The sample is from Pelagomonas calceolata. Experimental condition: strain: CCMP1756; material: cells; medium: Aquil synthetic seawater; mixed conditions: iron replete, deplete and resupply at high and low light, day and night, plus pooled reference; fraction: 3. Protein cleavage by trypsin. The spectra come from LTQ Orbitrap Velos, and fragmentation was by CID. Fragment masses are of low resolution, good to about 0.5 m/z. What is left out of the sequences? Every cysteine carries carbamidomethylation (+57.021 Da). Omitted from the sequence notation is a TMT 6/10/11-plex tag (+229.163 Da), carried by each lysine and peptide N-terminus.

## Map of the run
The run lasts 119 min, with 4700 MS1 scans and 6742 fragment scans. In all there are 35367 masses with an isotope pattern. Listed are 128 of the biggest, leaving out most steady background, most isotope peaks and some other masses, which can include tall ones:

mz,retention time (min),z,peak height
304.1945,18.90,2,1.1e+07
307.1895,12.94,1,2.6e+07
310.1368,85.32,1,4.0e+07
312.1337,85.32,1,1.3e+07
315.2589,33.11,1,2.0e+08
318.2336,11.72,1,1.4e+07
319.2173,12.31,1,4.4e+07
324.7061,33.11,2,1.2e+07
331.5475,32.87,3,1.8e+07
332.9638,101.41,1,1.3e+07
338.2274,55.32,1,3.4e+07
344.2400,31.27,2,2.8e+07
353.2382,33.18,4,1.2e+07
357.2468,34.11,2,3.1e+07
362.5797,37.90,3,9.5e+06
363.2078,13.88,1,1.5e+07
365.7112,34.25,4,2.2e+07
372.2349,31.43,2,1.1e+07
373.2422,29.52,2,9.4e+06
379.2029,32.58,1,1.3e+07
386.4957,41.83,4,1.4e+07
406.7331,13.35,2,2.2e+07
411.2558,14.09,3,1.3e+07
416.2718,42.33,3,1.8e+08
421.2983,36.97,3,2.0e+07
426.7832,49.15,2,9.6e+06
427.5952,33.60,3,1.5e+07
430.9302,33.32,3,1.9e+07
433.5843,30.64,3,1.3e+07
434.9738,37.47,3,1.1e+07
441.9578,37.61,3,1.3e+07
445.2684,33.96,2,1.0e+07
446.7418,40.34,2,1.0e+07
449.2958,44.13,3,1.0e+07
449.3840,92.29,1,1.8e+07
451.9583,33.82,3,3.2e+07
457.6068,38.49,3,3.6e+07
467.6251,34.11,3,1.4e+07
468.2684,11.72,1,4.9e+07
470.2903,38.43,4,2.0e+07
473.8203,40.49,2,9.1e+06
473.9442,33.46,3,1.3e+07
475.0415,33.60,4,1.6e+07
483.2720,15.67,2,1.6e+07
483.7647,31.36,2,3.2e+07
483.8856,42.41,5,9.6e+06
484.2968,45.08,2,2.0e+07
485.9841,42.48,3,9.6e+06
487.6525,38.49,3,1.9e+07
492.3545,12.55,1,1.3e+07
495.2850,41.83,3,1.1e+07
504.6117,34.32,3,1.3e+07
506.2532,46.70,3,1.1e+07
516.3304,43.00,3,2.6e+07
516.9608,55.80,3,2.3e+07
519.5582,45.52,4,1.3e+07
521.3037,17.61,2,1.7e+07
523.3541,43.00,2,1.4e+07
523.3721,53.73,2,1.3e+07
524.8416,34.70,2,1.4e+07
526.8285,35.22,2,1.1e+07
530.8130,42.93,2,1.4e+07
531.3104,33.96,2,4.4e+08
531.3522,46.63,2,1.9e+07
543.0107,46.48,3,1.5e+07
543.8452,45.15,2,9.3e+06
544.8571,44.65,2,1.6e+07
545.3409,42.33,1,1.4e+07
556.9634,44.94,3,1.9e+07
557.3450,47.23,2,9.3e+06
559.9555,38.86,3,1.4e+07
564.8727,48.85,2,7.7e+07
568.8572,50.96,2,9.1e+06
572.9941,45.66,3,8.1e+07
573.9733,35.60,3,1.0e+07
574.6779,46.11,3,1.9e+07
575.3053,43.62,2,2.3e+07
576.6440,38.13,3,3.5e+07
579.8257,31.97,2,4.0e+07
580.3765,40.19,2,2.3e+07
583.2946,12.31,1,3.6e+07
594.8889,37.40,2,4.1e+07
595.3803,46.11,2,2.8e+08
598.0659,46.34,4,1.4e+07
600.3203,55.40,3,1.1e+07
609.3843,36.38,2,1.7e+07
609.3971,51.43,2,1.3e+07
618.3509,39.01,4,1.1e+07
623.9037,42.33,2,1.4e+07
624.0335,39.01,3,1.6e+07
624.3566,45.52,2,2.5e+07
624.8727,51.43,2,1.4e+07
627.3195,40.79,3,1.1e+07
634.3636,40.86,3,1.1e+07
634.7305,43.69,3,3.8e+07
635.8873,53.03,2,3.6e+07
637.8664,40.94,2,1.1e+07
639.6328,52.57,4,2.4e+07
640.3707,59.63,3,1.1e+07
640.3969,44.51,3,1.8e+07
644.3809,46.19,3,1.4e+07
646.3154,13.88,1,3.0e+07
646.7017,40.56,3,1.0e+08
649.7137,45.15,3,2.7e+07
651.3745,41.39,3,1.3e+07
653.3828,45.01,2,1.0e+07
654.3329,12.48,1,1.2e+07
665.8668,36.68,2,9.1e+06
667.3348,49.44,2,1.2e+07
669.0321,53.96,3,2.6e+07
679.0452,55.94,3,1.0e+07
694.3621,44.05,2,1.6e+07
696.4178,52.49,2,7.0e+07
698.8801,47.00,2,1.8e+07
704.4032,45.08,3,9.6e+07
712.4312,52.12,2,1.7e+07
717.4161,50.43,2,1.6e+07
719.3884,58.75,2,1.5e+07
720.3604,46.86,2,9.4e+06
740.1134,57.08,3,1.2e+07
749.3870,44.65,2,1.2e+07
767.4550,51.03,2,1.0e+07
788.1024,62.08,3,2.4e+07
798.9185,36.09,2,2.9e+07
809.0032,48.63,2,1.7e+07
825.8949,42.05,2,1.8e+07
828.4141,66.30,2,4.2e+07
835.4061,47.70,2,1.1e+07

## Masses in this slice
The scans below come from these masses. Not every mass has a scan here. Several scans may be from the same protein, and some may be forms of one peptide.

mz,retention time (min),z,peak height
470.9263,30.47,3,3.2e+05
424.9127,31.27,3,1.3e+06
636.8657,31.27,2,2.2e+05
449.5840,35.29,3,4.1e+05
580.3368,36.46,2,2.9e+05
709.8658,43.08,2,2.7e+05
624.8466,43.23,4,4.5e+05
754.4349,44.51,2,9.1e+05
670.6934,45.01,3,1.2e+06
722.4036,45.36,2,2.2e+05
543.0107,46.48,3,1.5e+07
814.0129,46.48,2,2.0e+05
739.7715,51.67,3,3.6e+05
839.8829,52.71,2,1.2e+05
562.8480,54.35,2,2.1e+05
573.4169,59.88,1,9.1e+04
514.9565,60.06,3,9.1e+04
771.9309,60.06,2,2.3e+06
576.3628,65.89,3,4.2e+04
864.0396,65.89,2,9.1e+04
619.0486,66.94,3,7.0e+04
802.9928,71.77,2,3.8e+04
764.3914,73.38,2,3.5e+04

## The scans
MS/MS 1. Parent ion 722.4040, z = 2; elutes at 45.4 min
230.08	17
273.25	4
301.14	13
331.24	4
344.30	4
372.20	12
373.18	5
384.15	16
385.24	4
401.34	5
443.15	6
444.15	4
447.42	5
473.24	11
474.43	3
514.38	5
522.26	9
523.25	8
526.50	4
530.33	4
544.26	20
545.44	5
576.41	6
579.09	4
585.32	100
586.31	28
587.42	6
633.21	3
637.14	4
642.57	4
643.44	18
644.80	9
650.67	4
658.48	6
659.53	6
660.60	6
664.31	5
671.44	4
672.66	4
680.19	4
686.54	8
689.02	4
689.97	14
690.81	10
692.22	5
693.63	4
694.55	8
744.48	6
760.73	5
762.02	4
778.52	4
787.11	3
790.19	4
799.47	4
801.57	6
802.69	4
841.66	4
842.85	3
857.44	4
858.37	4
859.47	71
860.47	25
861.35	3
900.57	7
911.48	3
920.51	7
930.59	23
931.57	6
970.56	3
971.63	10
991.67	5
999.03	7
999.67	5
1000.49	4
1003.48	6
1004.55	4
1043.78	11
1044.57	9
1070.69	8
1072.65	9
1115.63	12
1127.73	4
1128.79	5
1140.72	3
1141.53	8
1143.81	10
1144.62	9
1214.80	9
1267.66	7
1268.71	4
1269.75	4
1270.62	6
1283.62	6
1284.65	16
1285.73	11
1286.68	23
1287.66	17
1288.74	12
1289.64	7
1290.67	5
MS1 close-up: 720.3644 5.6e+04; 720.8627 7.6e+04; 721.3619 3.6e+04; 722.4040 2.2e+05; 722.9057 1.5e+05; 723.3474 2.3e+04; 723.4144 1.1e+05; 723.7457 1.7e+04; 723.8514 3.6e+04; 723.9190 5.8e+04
Peak identities: y4 = 514.38, y5 +A = 585.32, y8 +VTD = 900.57, y9 +A = 971.63, y10 +T = 1072.65, y11 +A = 1143.81, b1 +A = 301.14, b2 +A = 372.20, b3 +T = 473.24, b4 +A = 544.26, b5 +V = 643.44, b6 +T = 744.48, b7 +D = 859.47, b8 +A = 930.59, b9 +L = 1043.78, b10 +P = 1140.72, b11 +E = 1269.75, y3-NH3 = 384.15, a1 = 273.25, a2 = 344.30, y3-NH3 iso1 = 385.24, b3 iso1 = 474.43, b4 iso1 = 545.44, y5 iso1 = 586.31, b7 iso1 = 860.47, b8 iso1 = 931.57
Call: AATAVTDALPER
Probability correct: 99%
Alternative assignments: none in contention
Protein: Uncharacterized protein (PCAL00307_LOCUS21693, A0A7S4A7I4)

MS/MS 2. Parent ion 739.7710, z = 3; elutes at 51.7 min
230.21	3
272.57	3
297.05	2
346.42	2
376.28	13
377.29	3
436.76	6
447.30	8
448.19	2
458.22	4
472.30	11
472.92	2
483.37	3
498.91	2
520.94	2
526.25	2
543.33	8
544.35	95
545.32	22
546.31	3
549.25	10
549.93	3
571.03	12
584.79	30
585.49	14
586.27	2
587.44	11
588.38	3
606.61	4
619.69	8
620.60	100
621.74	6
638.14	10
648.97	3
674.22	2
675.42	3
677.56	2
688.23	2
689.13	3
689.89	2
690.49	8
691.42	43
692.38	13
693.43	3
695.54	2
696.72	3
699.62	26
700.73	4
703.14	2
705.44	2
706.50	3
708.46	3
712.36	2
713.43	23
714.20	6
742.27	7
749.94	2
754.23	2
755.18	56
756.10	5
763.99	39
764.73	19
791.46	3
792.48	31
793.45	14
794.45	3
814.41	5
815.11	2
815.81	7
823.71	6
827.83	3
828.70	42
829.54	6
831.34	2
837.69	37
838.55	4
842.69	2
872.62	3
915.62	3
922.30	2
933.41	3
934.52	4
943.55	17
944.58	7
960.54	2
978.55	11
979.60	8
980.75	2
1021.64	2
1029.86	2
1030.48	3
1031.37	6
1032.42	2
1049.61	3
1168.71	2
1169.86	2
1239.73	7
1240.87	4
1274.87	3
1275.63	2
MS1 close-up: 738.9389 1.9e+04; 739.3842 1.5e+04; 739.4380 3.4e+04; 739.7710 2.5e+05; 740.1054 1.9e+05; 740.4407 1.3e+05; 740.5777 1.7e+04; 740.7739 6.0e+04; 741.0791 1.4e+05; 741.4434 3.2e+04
Peak identities: y1 +K = 376.28, y2 +A = 447.30, y3 +P = 544.35, y4 +F = 691.42, y5 +T = 792.48, y6 +W = 978.55, y7 +A = 1049.61, y10++ +PGA = 638.14, b1 +K = 587.44, b4 +PST = 872.62, b5 +A = 943.55, b5++ = 472.30, b7++ +PG = 549.25, b8 +A = 1168.71, b8++ = 584.79, b9 +A = 1239.73, b9++ = 620.60, b10++ +W = 713.43, b11++ +T = 763.99, b12++ +F = 837.69, y6-H2O = 960.54, b11-H2O++ = 755.18, b12-H2O++ = 828.70, y1 iso1 = 377.29, y2 iso1 = 448.19, y3 iso1 = 545.32, b1 iso1 = 588.38, y4 iso1 = 692.38, y5 iso1 = 793.45, b5 iso1 = 944.58, y6 iso1 = 979.60, b8 iso1 = 1169.86, b9 iso1 = 1240.87
Call: KPSTAPGAAWTFPAK
Probability correct: 99%
Alternative assignments: none in contention
Protein: NADH dehydrogenase [ubiquinone] iron-sulfur protein 4, mitochondrial (PCAL00307_LOCUS19865, A0A7S4A6A8)

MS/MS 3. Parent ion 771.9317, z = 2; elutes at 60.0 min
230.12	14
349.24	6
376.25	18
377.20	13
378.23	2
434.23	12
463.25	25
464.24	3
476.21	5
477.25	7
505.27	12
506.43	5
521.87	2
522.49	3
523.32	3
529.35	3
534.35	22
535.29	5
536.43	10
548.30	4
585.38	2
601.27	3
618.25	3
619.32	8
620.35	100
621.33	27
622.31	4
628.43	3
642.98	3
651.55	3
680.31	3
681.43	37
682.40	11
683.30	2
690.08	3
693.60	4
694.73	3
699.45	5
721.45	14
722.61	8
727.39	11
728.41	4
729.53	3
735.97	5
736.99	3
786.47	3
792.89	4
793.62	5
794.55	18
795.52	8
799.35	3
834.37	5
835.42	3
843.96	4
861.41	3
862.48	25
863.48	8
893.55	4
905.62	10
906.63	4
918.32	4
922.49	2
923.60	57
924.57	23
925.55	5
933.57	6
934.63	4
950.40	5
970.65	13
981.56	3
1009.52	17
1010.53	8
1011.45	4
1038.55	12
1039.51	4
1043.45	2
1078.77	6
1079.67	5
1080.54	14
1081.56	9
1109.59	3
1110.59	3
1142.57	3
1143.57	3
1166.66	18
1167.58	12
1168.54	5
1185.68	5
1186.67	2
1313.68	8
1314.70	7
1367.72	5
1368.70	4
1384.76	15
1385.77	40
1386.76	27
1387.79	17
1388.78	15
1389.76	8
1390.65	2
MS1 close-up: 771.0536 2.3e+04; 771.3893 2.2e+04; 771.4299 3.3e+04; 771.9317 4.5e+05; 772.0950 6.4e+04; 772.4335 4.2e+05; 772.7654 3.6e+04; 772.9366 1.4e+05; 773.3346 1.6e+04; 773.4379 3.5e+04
Peak identities: y1 +K = 376.25, y2 +S = 463.25, y3 +A = 534.35, y4 +F = 681.43, y5 +I = 794.55, y6 +E = 923.60, y7 +D = 1038.55, y8 +A = 1109.59, y9 +G = 1166.66, b1 +F = 377.20, b2 +G = 434.23, b3 +A = 505.27, b4 +D = 620.35, b6 +EI = 862.48, b7 +F = 1009.52, b8 +A = 1080.54, y6-H2O = 905.62, a1 = 349.24, a3 = 477.25, a7 = 981.56, b1 iso1 = 378.23, y2 iso1 = 464.24, b3 iso1 = 506.43, y3 iso1 = 535.29, b4 iso1 = 621.33, y4 iso1 = 682.40, y5 iso1 = 795.52, b6 iso1 = 863.48, y6-H2O iso1 = 906.63, y6 iso1 = 924.57, b7 iso1 = 1010.53, y7 iso1 = 1039.51, b8 iso1 = 1081.56
Call: FGADEIFASK
Probability correct: 99%
Alternative assignments: none in contention
Protein: Uncharacterized protein (PECAL_6P03260, A0A8J2SZN3)

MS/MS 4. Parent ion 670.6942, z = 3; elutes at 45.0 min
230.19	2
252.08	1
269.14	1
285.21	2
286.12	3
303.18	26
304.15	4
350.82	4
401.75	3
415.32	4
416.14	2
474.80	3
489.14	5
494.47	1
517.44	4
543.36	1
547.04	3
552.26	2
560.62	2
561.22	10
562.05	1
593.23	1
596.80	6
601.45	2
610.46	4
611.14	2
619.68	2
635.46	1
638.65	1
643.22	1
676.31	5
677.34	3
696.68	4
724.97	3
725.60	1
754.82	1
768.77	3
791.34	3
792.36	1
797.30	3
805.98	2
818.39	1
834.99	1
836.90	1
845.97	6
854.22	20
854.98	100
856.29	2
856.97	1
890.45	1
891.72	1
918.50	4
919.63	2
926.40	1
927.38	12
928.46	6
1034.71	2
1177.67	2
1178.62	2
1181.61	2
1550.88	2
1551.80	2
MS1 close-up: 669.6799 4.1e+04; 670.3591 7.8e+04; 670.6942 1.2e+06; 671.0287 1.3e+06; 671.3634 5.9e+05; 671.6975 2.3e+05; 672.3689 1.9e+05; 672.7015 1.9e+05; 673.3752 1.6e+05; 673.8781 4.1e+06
Peak identities: y2 +QR = 303.18, y7 = 676.31, y8 +D = 791.34, y9 +V = 890.45, b2++ +LK = 350.82, b3++ +E = 415.32, b5++ +FG = 517.44, b6++ +S = 561.22, b7++ +V = 610.46, b9++ +DG = 696.68, b10++ +G = 724.97, b11++ +S = 768.77, b12++ +G = 797.30, b13++ +D = 854.22, b14++ +Q = 918.50, y2-NH3 = 286.12, y7 iso1 = 677.34, y8 iso1 = 792.36
Call: LKEFGSVDGGSGDQR
Probability correct: 99%
Alternative assignments: none in contention
Protein: Uncharacterized protein (PECAL_6P03260, A0A8J2SZN3)

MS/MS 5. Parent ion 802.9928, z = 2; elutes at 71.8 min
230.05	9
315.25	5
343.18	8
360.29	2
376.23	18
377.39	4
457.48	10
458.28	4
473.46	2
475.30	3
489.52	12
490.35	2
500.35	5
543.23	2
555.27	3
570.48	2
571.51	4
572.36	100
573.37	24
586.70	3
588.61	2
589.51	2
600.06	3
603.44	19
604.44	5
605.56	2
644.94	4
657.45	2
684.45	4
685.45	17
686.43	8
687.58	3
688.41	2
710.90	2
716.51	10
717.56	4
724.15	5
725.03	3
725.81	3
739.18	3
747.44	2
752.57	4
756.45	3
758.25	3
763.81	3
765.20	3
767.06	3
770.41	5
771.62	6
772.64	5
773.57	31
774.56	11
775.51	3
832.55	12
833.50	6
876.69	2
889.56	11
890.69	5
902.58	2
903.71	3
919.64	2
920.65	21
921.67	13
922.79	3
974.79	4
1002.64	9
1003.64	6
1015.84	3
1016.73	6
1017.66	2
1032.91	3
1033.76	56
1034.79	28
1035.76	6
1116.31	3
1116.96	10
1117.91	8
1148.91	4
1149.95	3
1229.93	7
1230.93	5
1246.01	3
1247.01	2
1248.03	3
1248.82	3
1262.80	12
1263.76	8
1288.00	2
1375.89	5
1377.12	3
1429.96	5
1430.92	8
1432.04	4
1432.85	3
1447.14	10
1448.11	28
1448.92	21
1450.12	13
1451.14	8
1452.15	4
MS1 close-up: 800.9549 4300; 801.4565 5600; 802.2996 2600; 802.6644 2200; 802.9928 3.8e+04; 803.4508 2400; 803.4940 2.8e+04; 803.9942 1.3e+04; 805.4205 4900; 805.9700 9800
Peak identities: y1 +K = 376.23, y2 +L = 489.52, y3 +N = 603.44, y4 +L = 716.51, y5 +G = 773.57, y6 +F = 920.65, y7 +L = 1033.76, y9 +ND = 1262.80, b1 +L = 343.18, b2 +N = 457.48, b3 +D = 572.36, b4 +L = 685.45, b5 +F = 832.55, b6 +G = 889.56, b7 +L = 1002.64, y6-H2O = 902.58, y7-NH3 = 1016.73, b3-NH3 = 555.27, a1 = 315.25, a4 = 657.45, y1 iso1 = 377.39, b2 iso1 = 458.28, y2 iso1 = 490.35, b3 iso1 = 573.37, y3 iso1 = 604.44, b4 iso1 = 686.43, y4 iso1 = 717.56, y5 iso1 = 774.56, b5 iso1 = 833.50, b6 iso1 = 890.69, y6 iso1 = 921.67, b7 iso1 = 1003.64, y7-NH3 iso1 = 1017.66, y7 iso1 = 1034.79, y9 iso1 = 1263.76
Call: LNDLFGLNLK
Probability correct: 99%
Alternative assignments: none in contention
Protein: 1-deoxy-D-xylulose-5-phosphate synthase (PECAL_5P18390, A0A8J2SUK2)

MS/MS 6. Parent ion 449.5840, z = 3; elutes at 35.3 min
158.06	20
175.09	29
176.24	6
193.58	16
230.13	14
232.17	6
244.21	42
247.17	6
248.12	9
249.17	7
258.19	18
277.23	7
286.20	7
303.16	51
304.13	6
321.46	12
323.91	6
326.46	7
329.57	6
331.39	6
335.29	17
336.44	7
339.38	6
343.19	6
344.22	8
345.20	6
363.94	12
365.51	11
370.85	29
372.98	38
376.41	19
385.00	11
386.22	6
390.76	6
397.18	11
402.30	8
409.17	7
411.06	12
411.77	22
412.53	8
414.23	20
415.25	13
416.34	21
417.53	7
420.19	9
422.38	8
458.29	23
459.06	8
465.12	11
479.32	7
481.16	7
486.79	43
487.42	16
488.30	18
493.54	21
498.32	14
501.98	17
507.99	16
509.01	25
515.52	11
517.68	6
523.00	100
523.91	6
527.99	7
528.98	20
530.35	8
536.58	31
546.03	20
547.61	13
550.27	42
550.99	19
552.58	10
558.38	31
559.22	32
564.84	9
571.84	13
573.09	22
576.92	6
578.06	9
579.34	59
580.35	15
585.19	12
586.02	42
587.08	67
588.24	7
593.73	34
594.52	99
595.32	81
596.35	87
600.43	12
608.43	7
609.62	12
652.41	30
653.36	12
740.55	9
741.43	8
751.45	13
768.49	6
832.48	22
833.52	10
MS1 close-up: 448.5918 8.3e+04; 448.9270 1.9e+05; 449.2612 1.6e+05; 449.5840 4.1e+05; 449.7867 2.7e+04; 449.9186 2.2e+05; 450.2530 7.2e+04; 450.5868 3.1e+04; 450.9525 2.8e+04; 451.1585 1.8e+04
Peak identities: y1 +R = 175.09, y2 +G = 232.17, y3 +A = 303.16, y5 +FE = 579.34, y8 +PGV = 832.48, y9++ +E = 481.16, b2++ +RE = 258.19, b4++ +PG = 335.29, b5 +V = 768.49, b5++ = 385.00, b6++ +F = 458.29, b7++ +E = 523.00, b8++ +A = 558.38, b9++ +G = 587.08, y3-NH3 = 286.20, y4-H2O = 414.23, b2-NH3 = 498.32, b4-NH3 = 652.41, a2 = 487.42, y5 iso1 = 580.35, b4-NH3 iso1 = 653.36, y8 iso1 = 833.52
Call: REPGVFEAGR
Probability correct: 99%
Alternative assignments: none in contention
Protein: Uncharacterized protein (PCAL00307_LOCUS16980, A0A7S4A2A4)

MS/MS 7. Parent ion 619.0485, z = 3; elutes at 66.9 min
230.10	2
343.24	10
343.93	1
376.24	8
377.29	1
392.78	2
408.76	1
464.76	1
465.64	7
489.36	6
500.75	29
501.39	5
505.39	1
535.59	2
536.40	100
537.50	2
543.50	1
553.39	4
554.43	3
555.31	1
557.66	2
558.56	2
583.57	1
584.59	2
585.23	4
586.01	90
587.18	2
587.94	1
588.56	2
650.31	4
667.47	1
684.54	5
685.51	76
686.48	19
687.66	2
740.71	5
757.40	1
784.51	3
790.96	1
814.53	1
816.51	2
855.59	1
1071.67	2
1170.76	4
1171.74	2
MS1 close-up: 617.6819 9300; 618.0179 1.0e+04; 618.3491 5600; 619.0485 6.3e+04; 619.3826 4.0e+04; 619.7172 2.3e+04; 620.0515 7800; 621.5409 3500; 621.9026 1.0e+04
Peak identities: y1 +K = 376.24, y2 +I = 489.36, y3 +V = 588.56, y4 +P = 685.51, y4++ = 343.24, y5 +V = 784.51, b7++ = 465.64, b8++ +A = 500.75, b9++ +A = 536.40, b10 +V = 1170.76, b10++ = 586.01, b13++ +PVI = 740.71, y1 iso1 = 377.29, y4 iso1 = 686.48, b10 iso1 = 1171.74
Call: SDAEALIAAVPVIK
Probability correct: 99%
Alternative assignments: none in contention
Protein: Zinc finger CHCC-type domain-containing protein (PCAL00307_LOCUS20082, A0A7S4A5X1)

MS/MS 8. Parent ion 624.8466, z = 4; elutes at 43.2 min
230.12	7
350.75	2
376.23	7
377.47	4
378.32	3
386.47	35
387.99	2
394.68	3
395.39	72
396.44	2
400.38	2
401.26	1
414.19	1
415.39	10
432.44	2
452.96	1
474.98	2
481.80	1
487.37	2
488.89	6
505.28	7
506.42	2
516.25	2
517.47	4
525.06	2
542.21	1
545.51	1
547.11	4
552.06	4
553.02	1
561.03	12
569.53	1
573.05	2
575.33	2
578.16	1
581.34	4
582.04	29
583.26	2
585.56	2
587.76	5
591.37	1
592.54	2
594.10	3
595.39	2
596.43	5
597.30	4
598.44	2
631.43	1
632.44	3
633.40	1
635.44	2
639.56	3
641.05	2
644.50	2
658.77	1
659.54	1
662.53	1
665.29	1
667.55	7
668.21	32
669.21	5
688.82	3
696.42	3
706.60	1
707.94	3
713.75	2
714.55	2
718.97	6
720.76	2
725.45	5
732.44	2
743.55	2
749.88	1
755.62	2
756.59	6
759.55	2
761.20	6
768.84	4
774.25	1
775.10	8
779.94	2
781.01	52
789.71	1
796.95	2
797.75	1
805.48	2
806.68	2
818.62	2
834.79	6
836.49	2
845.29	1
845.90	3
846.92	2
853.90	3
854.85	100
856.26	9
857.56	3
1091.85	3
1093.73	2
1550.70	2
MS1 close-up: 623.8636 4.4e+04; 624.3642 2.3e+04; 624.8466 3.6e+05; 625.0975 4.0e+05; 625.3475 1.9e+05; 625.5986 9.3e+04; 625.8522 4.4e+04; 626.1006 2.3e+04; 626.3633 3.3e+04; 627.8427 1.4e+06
Relative to scan 4, the neutral mass is about 486.30 Da heavier. The peaks in common include scan 4's b3++, b5++, b6++, b9++ and b12++.
Peak identities: y1 +K = 376.23, y2 +E = 505.28, y4++ +QR = 395.39, y9++ = 582.04, y10++ +D = 639.56, y11++ +V = 688.82, y13++ +GS = 761.20, b3++ +LKE = 415.39, b5++ +FG = 517.47, b6++ +S = 561.03, b8++ +VD = 668.21, b9++ +G = 696.42, b12++ +GSG = 796.95, b13++ +D = 854.85, y2-H2O = 487.37, y2 iso1 = 506.42
Call: LKEFGSVDGGSGDQREK
Probability correct: 99%
Alternative assignments: none in contention
Protein: Uncharacterized protein (PECAL_6P03260, A0A8J2SZN3)

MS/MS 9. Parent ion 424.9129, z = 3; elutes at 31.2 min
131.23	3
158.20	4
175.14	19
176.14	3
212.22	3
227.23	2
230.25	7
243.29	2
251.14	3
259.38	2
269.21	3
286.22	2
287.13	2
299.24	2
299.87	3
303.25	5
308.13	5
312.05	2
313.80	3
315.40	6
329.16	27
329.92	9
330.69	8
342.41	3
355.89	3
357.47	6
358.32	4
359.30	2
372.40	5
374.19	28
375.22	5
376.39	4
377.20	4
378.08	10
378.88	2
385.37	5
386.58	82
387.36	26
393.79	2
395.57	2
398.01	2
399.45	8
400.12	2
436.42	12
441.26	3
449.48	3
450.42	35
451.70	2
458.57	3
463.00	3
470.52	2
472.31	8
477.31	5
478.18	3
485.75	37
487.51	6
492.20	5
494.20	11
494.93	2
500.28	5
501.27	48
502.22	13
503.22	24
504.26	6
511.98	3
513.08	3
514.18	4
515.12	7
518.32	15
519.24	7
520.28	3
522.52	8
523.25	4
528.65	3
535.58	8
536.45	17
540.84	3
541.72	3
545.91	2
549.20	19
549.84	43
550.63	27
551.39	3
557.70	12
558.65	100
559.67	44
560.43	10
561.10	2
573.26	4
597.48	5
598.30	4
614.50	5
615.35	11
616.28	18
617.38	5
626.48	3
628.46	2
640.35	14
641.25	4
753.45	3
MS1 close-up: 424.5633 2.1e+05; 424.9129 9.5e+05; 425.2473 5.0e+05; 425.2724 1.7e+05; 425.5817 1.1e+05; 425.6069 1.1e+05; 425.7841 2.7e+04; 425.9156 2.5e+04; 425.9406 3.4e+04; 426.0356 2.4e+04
Peak identities: y1 +R = 175.14, y2 +Q = 303.25, y3 +A = 374.19, y4 +E = 503.22, y5 +L = 616.28, y6++ +R = 386.58, y8++ +VD = 494.20, b3 +GVD = 501.27, b4++ +R = 329.16, b6++ +LE = 450.42, b7++ +A = 485.75, b8++ +Q = 549.84, b4-NH3 = 640.35, y3 iso1 = 375.22, b3 iso1 = 502.22, y4 iso1 = 504.26, y5 iso1 = 617.38, b4-NH3 iso1 = 641.25
Call: GVDRLEAQR
Probability correct: 95%
Alternative assignments: none in contention
Protein: Uncharacterized protein (PCAL00307_LOCUS13277, A0A7S3ZYD0)

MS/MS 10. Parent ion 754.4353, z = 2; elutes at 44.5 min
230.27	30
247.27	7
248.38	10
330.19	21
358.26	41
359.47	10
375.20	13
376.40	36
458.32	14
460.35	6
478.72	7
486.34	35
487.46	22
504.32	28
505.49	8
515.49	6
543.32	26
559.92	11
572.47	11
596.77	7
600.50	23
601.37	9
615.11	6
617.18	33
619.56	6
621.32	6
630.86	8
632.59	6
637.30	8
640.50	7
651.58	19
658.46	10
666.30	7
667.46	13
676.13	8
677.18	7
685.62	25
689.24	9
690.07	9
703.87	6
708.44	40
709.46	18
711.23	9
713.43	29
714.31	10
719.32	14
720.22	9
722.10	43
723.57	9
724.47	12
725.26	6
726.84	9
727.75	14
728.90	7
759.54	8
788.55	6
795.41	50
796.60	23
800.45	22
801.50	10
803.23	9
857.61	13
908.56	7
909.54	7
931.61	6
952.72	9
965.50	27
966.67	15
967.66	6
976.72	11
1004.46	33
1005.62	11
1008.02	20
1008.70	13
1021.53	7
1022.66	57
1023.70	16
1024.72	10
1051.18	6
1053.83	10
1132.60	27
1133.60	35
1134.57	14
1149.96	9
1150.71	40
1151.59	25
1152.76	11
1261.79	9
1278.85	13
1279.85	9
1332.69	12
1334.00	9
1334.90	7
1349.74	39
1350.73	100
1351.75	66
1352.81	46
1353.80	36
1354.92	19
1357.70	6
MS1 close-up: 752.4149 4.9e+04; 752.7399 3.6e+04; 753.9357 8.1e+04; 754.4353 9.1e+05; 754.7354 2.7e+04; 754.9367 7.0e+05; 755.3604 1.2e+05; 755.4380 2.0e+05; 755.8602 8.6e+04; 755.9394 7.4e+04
Peak identities: y1 +K = 376.40, y2 +Q = 504.32, y4 +GF = 708.44, y5 +S = 795.41, y6 +L = 908.56, y7 +G = 965.50, y8 +G = 1022.66, y9 +Q = 1150.71, b1 +Q = 358.26, b2 +Q = 486.34, b3 +G = 543.32, b5 +GL = 713.43, b6 +S = 800.45, b7 +G = 857.61, b8 +F = 1004.46, b9 +Q = 1132.60, y9-NH3 = 1133.60, a1 = 330.19, a2 = 458.32, y2 iso1 = 505.49, y4 iso1 = 709.46, b5 iso1 = 714.31, y5 iso1 = 796.60, b6 iso1 = 801.50, y7 iso1 = 966.67, y8 iso1 = 1023.70, y9-NH3 iso1 = 1134.57, y9 iso1 = 1151.59
Call: QQGGLSGFQK
Probability correct: 99%
Alternative assignments: none in contention
Protein: 1-deoxy-D-xylulose-5-phosphate synthase (PECAL_5P18390, A0A8J2SUK2)

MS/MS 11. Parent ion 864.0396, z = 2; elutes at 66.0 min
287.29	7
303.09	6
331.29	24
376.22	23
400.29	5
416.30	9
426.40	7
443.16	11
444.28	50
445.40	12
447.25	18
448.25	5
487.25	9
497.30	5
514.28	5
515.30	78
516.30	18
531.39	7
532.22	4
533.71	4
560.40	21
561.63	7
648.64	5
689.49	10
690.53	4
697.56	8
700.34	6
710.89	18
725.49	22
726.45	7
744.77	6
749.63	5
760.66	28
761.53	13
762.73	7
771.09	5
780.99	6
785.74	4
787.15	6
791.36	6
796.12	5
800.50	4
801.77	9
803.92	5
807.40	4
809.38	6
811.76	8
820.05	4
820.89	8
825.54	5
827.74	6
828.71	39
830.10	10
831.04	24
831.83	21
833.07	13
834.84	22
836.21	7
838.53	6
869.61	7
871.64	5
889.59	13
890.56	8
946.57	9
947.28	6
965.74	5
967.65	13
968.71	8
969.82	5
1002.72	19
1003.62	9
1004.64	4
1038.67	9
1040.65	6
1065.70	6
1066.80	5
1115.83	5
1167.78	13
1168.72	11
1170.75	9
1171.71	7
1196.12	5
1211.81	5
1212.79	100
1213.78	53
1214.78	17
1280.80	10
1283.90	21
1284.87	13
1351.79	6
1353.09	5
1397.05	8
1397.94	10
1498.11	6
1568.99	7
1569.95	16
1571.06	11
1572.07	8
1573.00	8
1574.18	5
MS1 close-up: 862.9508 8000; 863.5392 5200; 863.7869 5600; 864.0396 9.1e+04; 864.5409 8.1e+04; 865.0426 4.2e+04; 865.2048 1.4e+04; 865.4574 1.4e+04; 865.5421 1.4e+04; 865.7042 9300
Peak identities: y1 +K = 376.22, y2 +A = 447.25, y3 +I = 560.40, y4 +E = 689.49, y5 +A = 760.66, y6 +E = 889.59, y7 +L = 1002.72, y8 +I = 1115.83, y9 +P = 1212.79, y10 +A = 1283.90, y11 +L = 1397.05, b1 +T = 331.29, b2 +L = 444.28, b3 +A = 515.30, b5 +PI = 725.49, b6 +L = 838.53, b7 +E = 967.65, b8 +A = 1038.67, b9 +E = 1167.78, b10 +I = 1280.80, b11 +A = 1351.79, y6-H2O = 871.64, b2-H2O = 426.40, b3-H2O = 497.30, a2 = 416.30, a3 = 487.25, a5 = 697.56, b2 iso1 = 445.40, y2 iso1 = 448.25, b3 iso1 = 516.30, y4 iso1 = 690.53, b5 iso1 = 726.45, y5 iso1 = 761.53, y6 iso1 = 890.56, b7 iso1 = 968.71, y7 iso1 = 1003.62, b9 iso1 = 1168.72, y9 iso1 = 1213.78, y10 iso1 = 1284.87
Call: TLAPILEAEIAK
Probability correct: 99%
Alternative assignments: none in contention
Protein: Thioredoxin domain-containing protein (PECAL_1P03670, A0A8J2WDA1)

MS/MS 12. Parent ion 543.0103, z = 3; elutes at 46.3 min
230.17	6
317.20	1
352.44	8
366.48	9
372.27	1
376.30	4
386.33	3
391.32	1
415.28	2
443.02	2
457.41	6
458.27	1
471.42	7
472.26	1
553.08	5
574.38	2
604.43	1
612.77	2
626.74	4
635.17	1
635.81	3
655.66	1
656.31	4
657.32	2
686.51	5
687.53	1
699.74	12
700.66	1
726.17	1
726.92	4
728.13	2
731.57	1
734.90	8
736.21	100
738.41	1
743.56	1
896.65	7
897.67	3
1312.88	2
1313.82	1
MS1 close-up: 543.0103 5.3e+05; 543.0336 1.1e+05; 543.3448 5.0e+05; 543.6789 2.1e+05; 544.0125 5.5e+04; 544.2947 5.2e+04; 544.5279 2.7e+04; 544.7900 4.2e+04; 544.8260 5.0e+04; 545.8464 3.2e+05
Peak identities: y1 +K = 376.30, y3 +YF = 686.51, y5 +PL = 896.65, y7++ +GK = 656.31, b3++ +SGK = 366.48, b5++ +PL = 471.42, b6++ +Y = 553.08, b7++ +F = 626.74, y3 iso1 = 687.53, y5 iso1 = 897.67
Call: SGKPLYFK
Probability correct: 90%
Alternative assignments: none in contention
Protein: Peptidyl-prolyl cis-trans isomerase (PCAL00307_LOCUS9640, A0A7S3ZUA4)

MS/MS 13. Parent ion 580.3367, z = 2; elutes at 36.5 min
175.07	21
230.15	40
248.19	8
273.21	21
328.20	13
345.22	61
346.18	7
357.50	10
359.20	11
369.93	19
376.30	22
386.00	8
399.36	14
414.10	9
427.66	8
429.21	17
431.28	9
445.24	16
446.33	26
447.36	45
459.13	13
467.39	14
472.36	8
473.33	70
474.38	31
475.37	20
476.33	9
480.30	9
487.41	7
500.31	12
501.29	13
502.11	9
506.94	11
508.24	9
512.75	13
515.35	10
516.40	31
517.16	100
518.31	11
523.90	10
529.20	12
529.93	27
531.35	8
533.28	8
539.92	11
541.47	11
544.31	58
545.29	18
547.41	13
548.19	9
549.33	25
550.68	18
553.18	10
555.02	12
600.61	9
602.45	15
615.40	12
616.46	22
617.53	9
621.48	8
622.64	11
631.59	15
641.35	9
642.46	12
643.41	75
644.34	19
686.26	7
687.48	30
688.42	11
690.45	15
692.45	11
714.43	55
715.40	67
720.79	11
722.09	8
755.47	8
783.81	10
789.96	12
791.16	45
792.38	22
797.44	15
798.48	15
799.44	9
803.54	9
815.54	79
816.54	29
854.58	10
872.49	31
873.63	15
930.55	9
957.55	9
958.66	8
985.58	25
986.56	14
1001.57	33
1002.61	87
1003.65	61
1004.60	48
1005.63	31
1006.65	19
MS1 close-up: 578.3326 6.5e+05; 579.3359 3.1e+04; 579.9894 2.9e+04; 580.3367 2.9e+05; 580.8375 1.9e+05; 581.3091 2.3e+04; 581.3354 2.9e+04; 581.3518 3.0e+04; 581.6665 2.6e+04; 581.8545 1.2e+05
Peak identities: y1 +R = 175.07, y4 +TGL = 446.33, y5 +A = 517.16, y6 +V = 616.46, y7 +A = 687.48, y8 +Q = 815.54, b2 +DQ = 473.33, b3 +A = 544.31, b4 +V = 643.41, b5 +A = 714.43, b7 +TG = 872.49, b8 +L = 985.58, y3-NH3 = 328.20, y5-NH3 = 500.31, b6-H2O = 797.44, a2 = 445.24, a3 = 516.40, y3 or b1 = 345.22, b6-NH3 or y8-NH3 = 798.48, y5 iso1 = 518.31, b3 iso1 = 545.29, y6 iso1 = 617.53, b4 iso1 = 644.34, y7 iso1 = 688.42, y8 iso1 = 816.54, b7 iso1 = 873.63, b8 iso1 = 986.56
Call: DQAVATGLR
Probability correct: 98%
Alternative assignments: none in contention
Protein: Serine/threonine-protein phosphatase PGAM5, mitochondrial (PCAL00307_LOCUS6156, A0A7S3ZQQ4)

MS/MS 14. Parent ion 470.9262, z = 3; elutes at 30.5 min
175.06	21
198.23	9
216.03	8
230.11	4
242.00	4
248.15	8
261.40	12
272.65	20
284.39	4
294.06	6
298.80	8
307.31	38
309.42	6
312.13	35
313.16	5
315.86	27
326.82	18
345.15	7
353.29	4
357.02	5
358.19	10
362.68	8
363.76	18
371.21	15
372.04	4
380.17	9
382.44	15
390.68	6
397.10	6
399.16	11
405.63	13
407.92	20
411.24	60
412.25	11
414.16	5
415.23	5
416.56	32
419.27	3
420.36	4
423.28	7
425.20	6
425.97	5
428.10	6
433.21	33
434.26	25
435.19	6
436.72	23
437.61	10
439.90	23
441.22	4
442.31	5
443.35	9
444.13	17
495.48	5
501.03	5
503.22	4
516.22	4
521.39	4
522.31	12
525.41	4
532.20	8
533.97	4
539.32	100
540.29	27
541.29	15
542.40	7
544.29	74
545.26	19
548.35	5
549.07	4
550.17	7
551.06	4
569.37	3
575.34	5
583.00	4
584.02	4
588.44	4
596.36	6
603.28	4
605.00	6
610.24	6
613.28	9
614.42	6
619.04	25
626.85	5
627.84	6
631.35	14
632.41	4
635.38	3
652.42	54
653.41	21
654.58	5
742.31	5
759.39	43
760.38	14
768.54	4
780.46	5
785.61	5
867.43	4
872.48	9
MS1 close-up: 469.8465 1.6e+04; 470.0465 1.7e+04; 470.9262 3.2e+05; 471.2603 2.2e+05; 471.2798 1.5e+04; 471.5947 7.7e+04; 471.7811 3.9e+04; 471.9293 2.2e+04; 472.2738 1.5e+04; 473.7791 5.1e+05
Peak identities: y1 +R = 175.06, y2 +H = 312.13, y3 +V = 411.24, y4 +Q = 539.32, y5 +L = 652.42, y5++ = 326.82, y6 +Q = 780.46, y7 +S = 867.43, b1 +D = 345.15, b3 +AQ = 544.29, b4 +S = 631.35, b5 +Q = 759.39, b5++ = 380.17, b6 +L = 872.48, b6++ = 436.72, b9++ +QVH = 619.04, y4-NH3 = 522.31, b4-H2O = 613.28, b5-H2O++ = 371.21, y3 iso1 = 412.25, y4 iso1 = 540.29, b3 iso1 = 545.26, b4 iso1 = 632.41, y5 iso1 = 653.41, b5 iso1 = 760.38
Call: DAQSQLQVHR
Probability correct: 99%
Alternative assignments: none in contention
Protein: Uncharacterized protein (PECAL_6P03260, A0A8J2SZN3)

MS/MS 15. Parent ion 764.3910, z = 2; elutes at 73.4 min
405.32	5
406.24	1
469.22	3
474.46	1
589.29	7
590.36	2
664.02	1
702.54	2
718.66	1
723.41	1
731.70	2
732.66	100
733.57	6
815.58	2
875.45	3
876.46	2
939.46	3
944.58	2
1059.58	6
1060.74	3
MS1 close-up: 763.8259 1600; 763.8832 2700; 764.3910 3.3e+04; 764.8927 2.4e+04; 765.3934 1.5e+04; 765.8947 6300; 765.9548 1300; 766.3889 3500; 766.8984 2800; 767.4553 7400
Peak identities: y3 +FM[Oxidation]R = 469.22, y7 = 939.46, b3 +MLD = 589.29, b5 +IL = 815.58, b6 +E = 944.58, b7 +D = 1059.58, b3 iso1 = 590.36, b7 iso1 = 1060.74
Call: MLDILEDFM[Oxidation]R
Probability correct: 90%
Alternative assignments: none in contention
Protein: Uncharacterized protein (PECAL_6P03260, A0A8J2SZN3)

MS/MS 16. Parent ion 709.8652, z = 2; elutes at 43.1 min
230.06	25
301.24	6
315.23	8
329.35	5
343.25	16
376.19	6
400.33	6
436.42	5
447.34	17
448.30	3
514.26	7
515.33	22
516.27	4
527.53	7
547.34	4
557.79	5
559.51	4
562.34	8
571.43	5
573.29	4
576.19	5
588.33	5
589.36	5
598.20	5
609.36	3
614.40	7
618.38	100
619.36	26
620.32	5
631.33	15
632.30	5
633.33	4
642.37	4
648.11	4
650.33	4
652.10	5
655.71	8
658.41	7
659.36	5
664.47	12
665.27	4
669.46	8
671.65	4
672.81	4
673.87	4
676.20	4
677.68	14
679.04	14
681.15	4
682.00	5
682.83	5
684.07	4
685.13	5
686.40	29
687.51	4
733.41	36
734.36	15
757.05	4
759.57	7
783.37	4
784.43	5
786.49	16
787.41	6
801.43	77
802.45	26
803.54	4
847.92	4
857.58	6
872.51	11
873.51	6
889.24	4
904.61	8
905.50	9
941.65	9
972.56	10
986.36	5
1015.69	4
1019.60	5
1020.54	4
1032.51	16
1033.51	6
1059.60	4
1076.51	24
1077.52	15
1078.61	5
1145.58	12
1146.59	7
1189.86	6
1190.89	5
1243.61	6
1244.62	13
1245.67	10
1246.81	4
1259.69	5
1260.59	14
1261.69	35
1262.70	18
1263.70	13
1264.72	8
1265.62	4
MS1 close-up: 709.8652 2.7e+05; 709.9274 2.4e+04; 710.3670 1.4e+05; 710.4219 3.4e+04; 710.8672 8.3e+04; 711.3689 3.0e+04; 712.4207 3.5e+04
Peak identities: y4 = 547.34, y5 +A = 618.38, y6 +D = 733.41, y8 +GD = 905.50, y10 +GN = 1076.51, b1 +I = 343.25, b2 +G = 400.33, b3 +N = 514.26, b4 +G = 571.43, b5 +D = 686.40, b6 +D = 801.43, b7 +A = 872.51, b8 +C = 1032.51, b9 +I = 1145.58, b10 +V = 1244.62, b5-NH3 = 669.46, b6-H2O = 783.37, b6-NH3 = 784.43, a1 = 315.23, a5 = 658.41, y5 iso1 = 619.36, b5 iso1 = 687.51, y6 iso1 = 734.36, b6 iso1 = 802.45, b7 iso1 = 873.51, b8 iso1 = 1033.51, y10 iso1 = 1077.52, b9 iso1 = 1146.59, b10 iso1 = 1245.67
Call: IGNGDDACIVR
Probability correct: 99%
Alternative assignments: none in contention
Protein: Uncharacterized protein (PCAL00307_LOCUS16980, A0A7S4A2A4)

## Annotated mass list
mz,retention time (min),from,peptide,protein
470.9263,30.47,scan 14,DAQSQLQVHR,Uncharacterized protein (A0A8J2SZN3)
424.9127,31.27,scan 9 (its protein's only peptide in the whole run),GVDRLEAQR,Uncharacterized protein (A0A7S3ZYD0) (rests on one peptide)
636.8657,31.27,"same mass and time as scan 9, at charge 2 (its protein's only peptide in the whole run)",GVDRLEAQR,Uncharacterized protein (A0A7S3ZYD0) (rests on one peptide)
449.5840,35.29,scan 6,REPGVFEAGR,Uncharacterized protein (A0A7S4A2A4)
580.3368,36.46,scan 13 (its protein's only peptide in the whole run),DQAVATGLR,"Serine/threonine-protein phosphatase PGAM5, mitochondrial (A0A7S3ZQQ4) (rests on one peptide)"
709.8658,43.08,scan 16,IGNGDDACIVR,Uncharacterized protein (A0A7S4A2A4)
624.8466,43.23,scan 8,LKEFGSVDGGSGDQREK,Uncharacterized protein (A0A8J2SZN3)
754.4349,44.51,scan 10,QQGGLSGFQK,1-deoxy-D-xylulose-5-phosphate synthase (A0A8J2SUK2)
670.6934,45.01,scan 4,LKEFGSVDGGSGDQR,Uncharacterized protein (A0A8J2SZN3)
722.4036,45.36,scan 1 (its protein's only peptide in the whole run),AATAVTDALPER,Uncharacterized protein (A0A7S4A7I4) (rests on one peptide)
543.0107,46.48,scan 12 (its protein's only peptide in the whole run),SGKPLYFK,Peptidyl-prolyl cis-trans isomerase (A0A7S3ZUA4) (rests on one peptide)
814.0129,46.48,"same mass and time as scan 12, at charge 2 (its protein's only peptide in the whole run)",SGKPLYFK,Peptidyl-prolyl cis-trans isomerase (A0A7S3ZUA4) (rests on one peptide)
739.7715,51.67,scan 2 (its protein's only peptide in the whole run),KPSTAPGAAWTFPAK,"NADH dehydrogenase [ubiquinone] iron-sulfur protein 4, mitochondrial (A0A7S4A6A8) (rests on one peptide)"
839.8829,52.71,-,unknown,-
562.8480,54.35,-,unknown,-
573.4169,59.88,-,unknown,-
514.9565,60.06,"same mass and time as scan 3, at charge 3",FGADEIFASK,Uncharacterized protein (A0A8J2SZN3)
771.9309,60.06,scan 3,FGADEIFASK,Uncharacterized protein (A0A8J2SZN3)
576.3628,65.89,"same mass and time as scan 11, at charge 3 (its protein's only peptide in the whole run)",TLAPILEAEIAK,Thioredoxin domain-containing protein (A0A8J2WDA1) (rests on one peptide)
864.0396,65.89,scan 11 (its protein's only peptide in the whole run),TLAPILEAEIAK,Thioredoxin domain-containing protein (A0A8J2WDA1) (rests on one peptide)
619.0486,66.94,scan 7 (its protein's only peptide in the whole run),SDAEALIAAVPVIK,Zinc finger CHCC-type domain-containing protein (A0A7S4A5X1) (rests on one peptide)
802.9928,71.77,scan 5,LNDLFGLNLK,1-deoxy-D-xylulose-5-phosphate synthase (A0A8J2SUK2)
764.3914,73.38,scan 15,MLDILEDFM[Oxidation]R,Uncharacterized protein (A0A8J2SZN3)

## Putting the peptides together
- Scans 3, 4, 8, 14 and 15: 5 peptides of Uncharacterized protein (PECAL_6P03260, A0A8J2SZN3). These scans cover residues 94-110, 158-167, 512-521 and 656-665 of its 1100 residues.
- Scans 5 and 10: 2 peptides of 1-deoxy-D-xylulose-5-phosphate synthase (PECAL_5P18390, A0A8J2SUK2). These scans cover residues 154-163 and 562-571 of its 730 residues.
- Scans 6 and 16: 2 peptides of Uncharacterized protein (PCAL00307_LOCUS16980, A0A7S4A2A4). These scans cover residues 80-89 and 697-707 of its 1057 residues.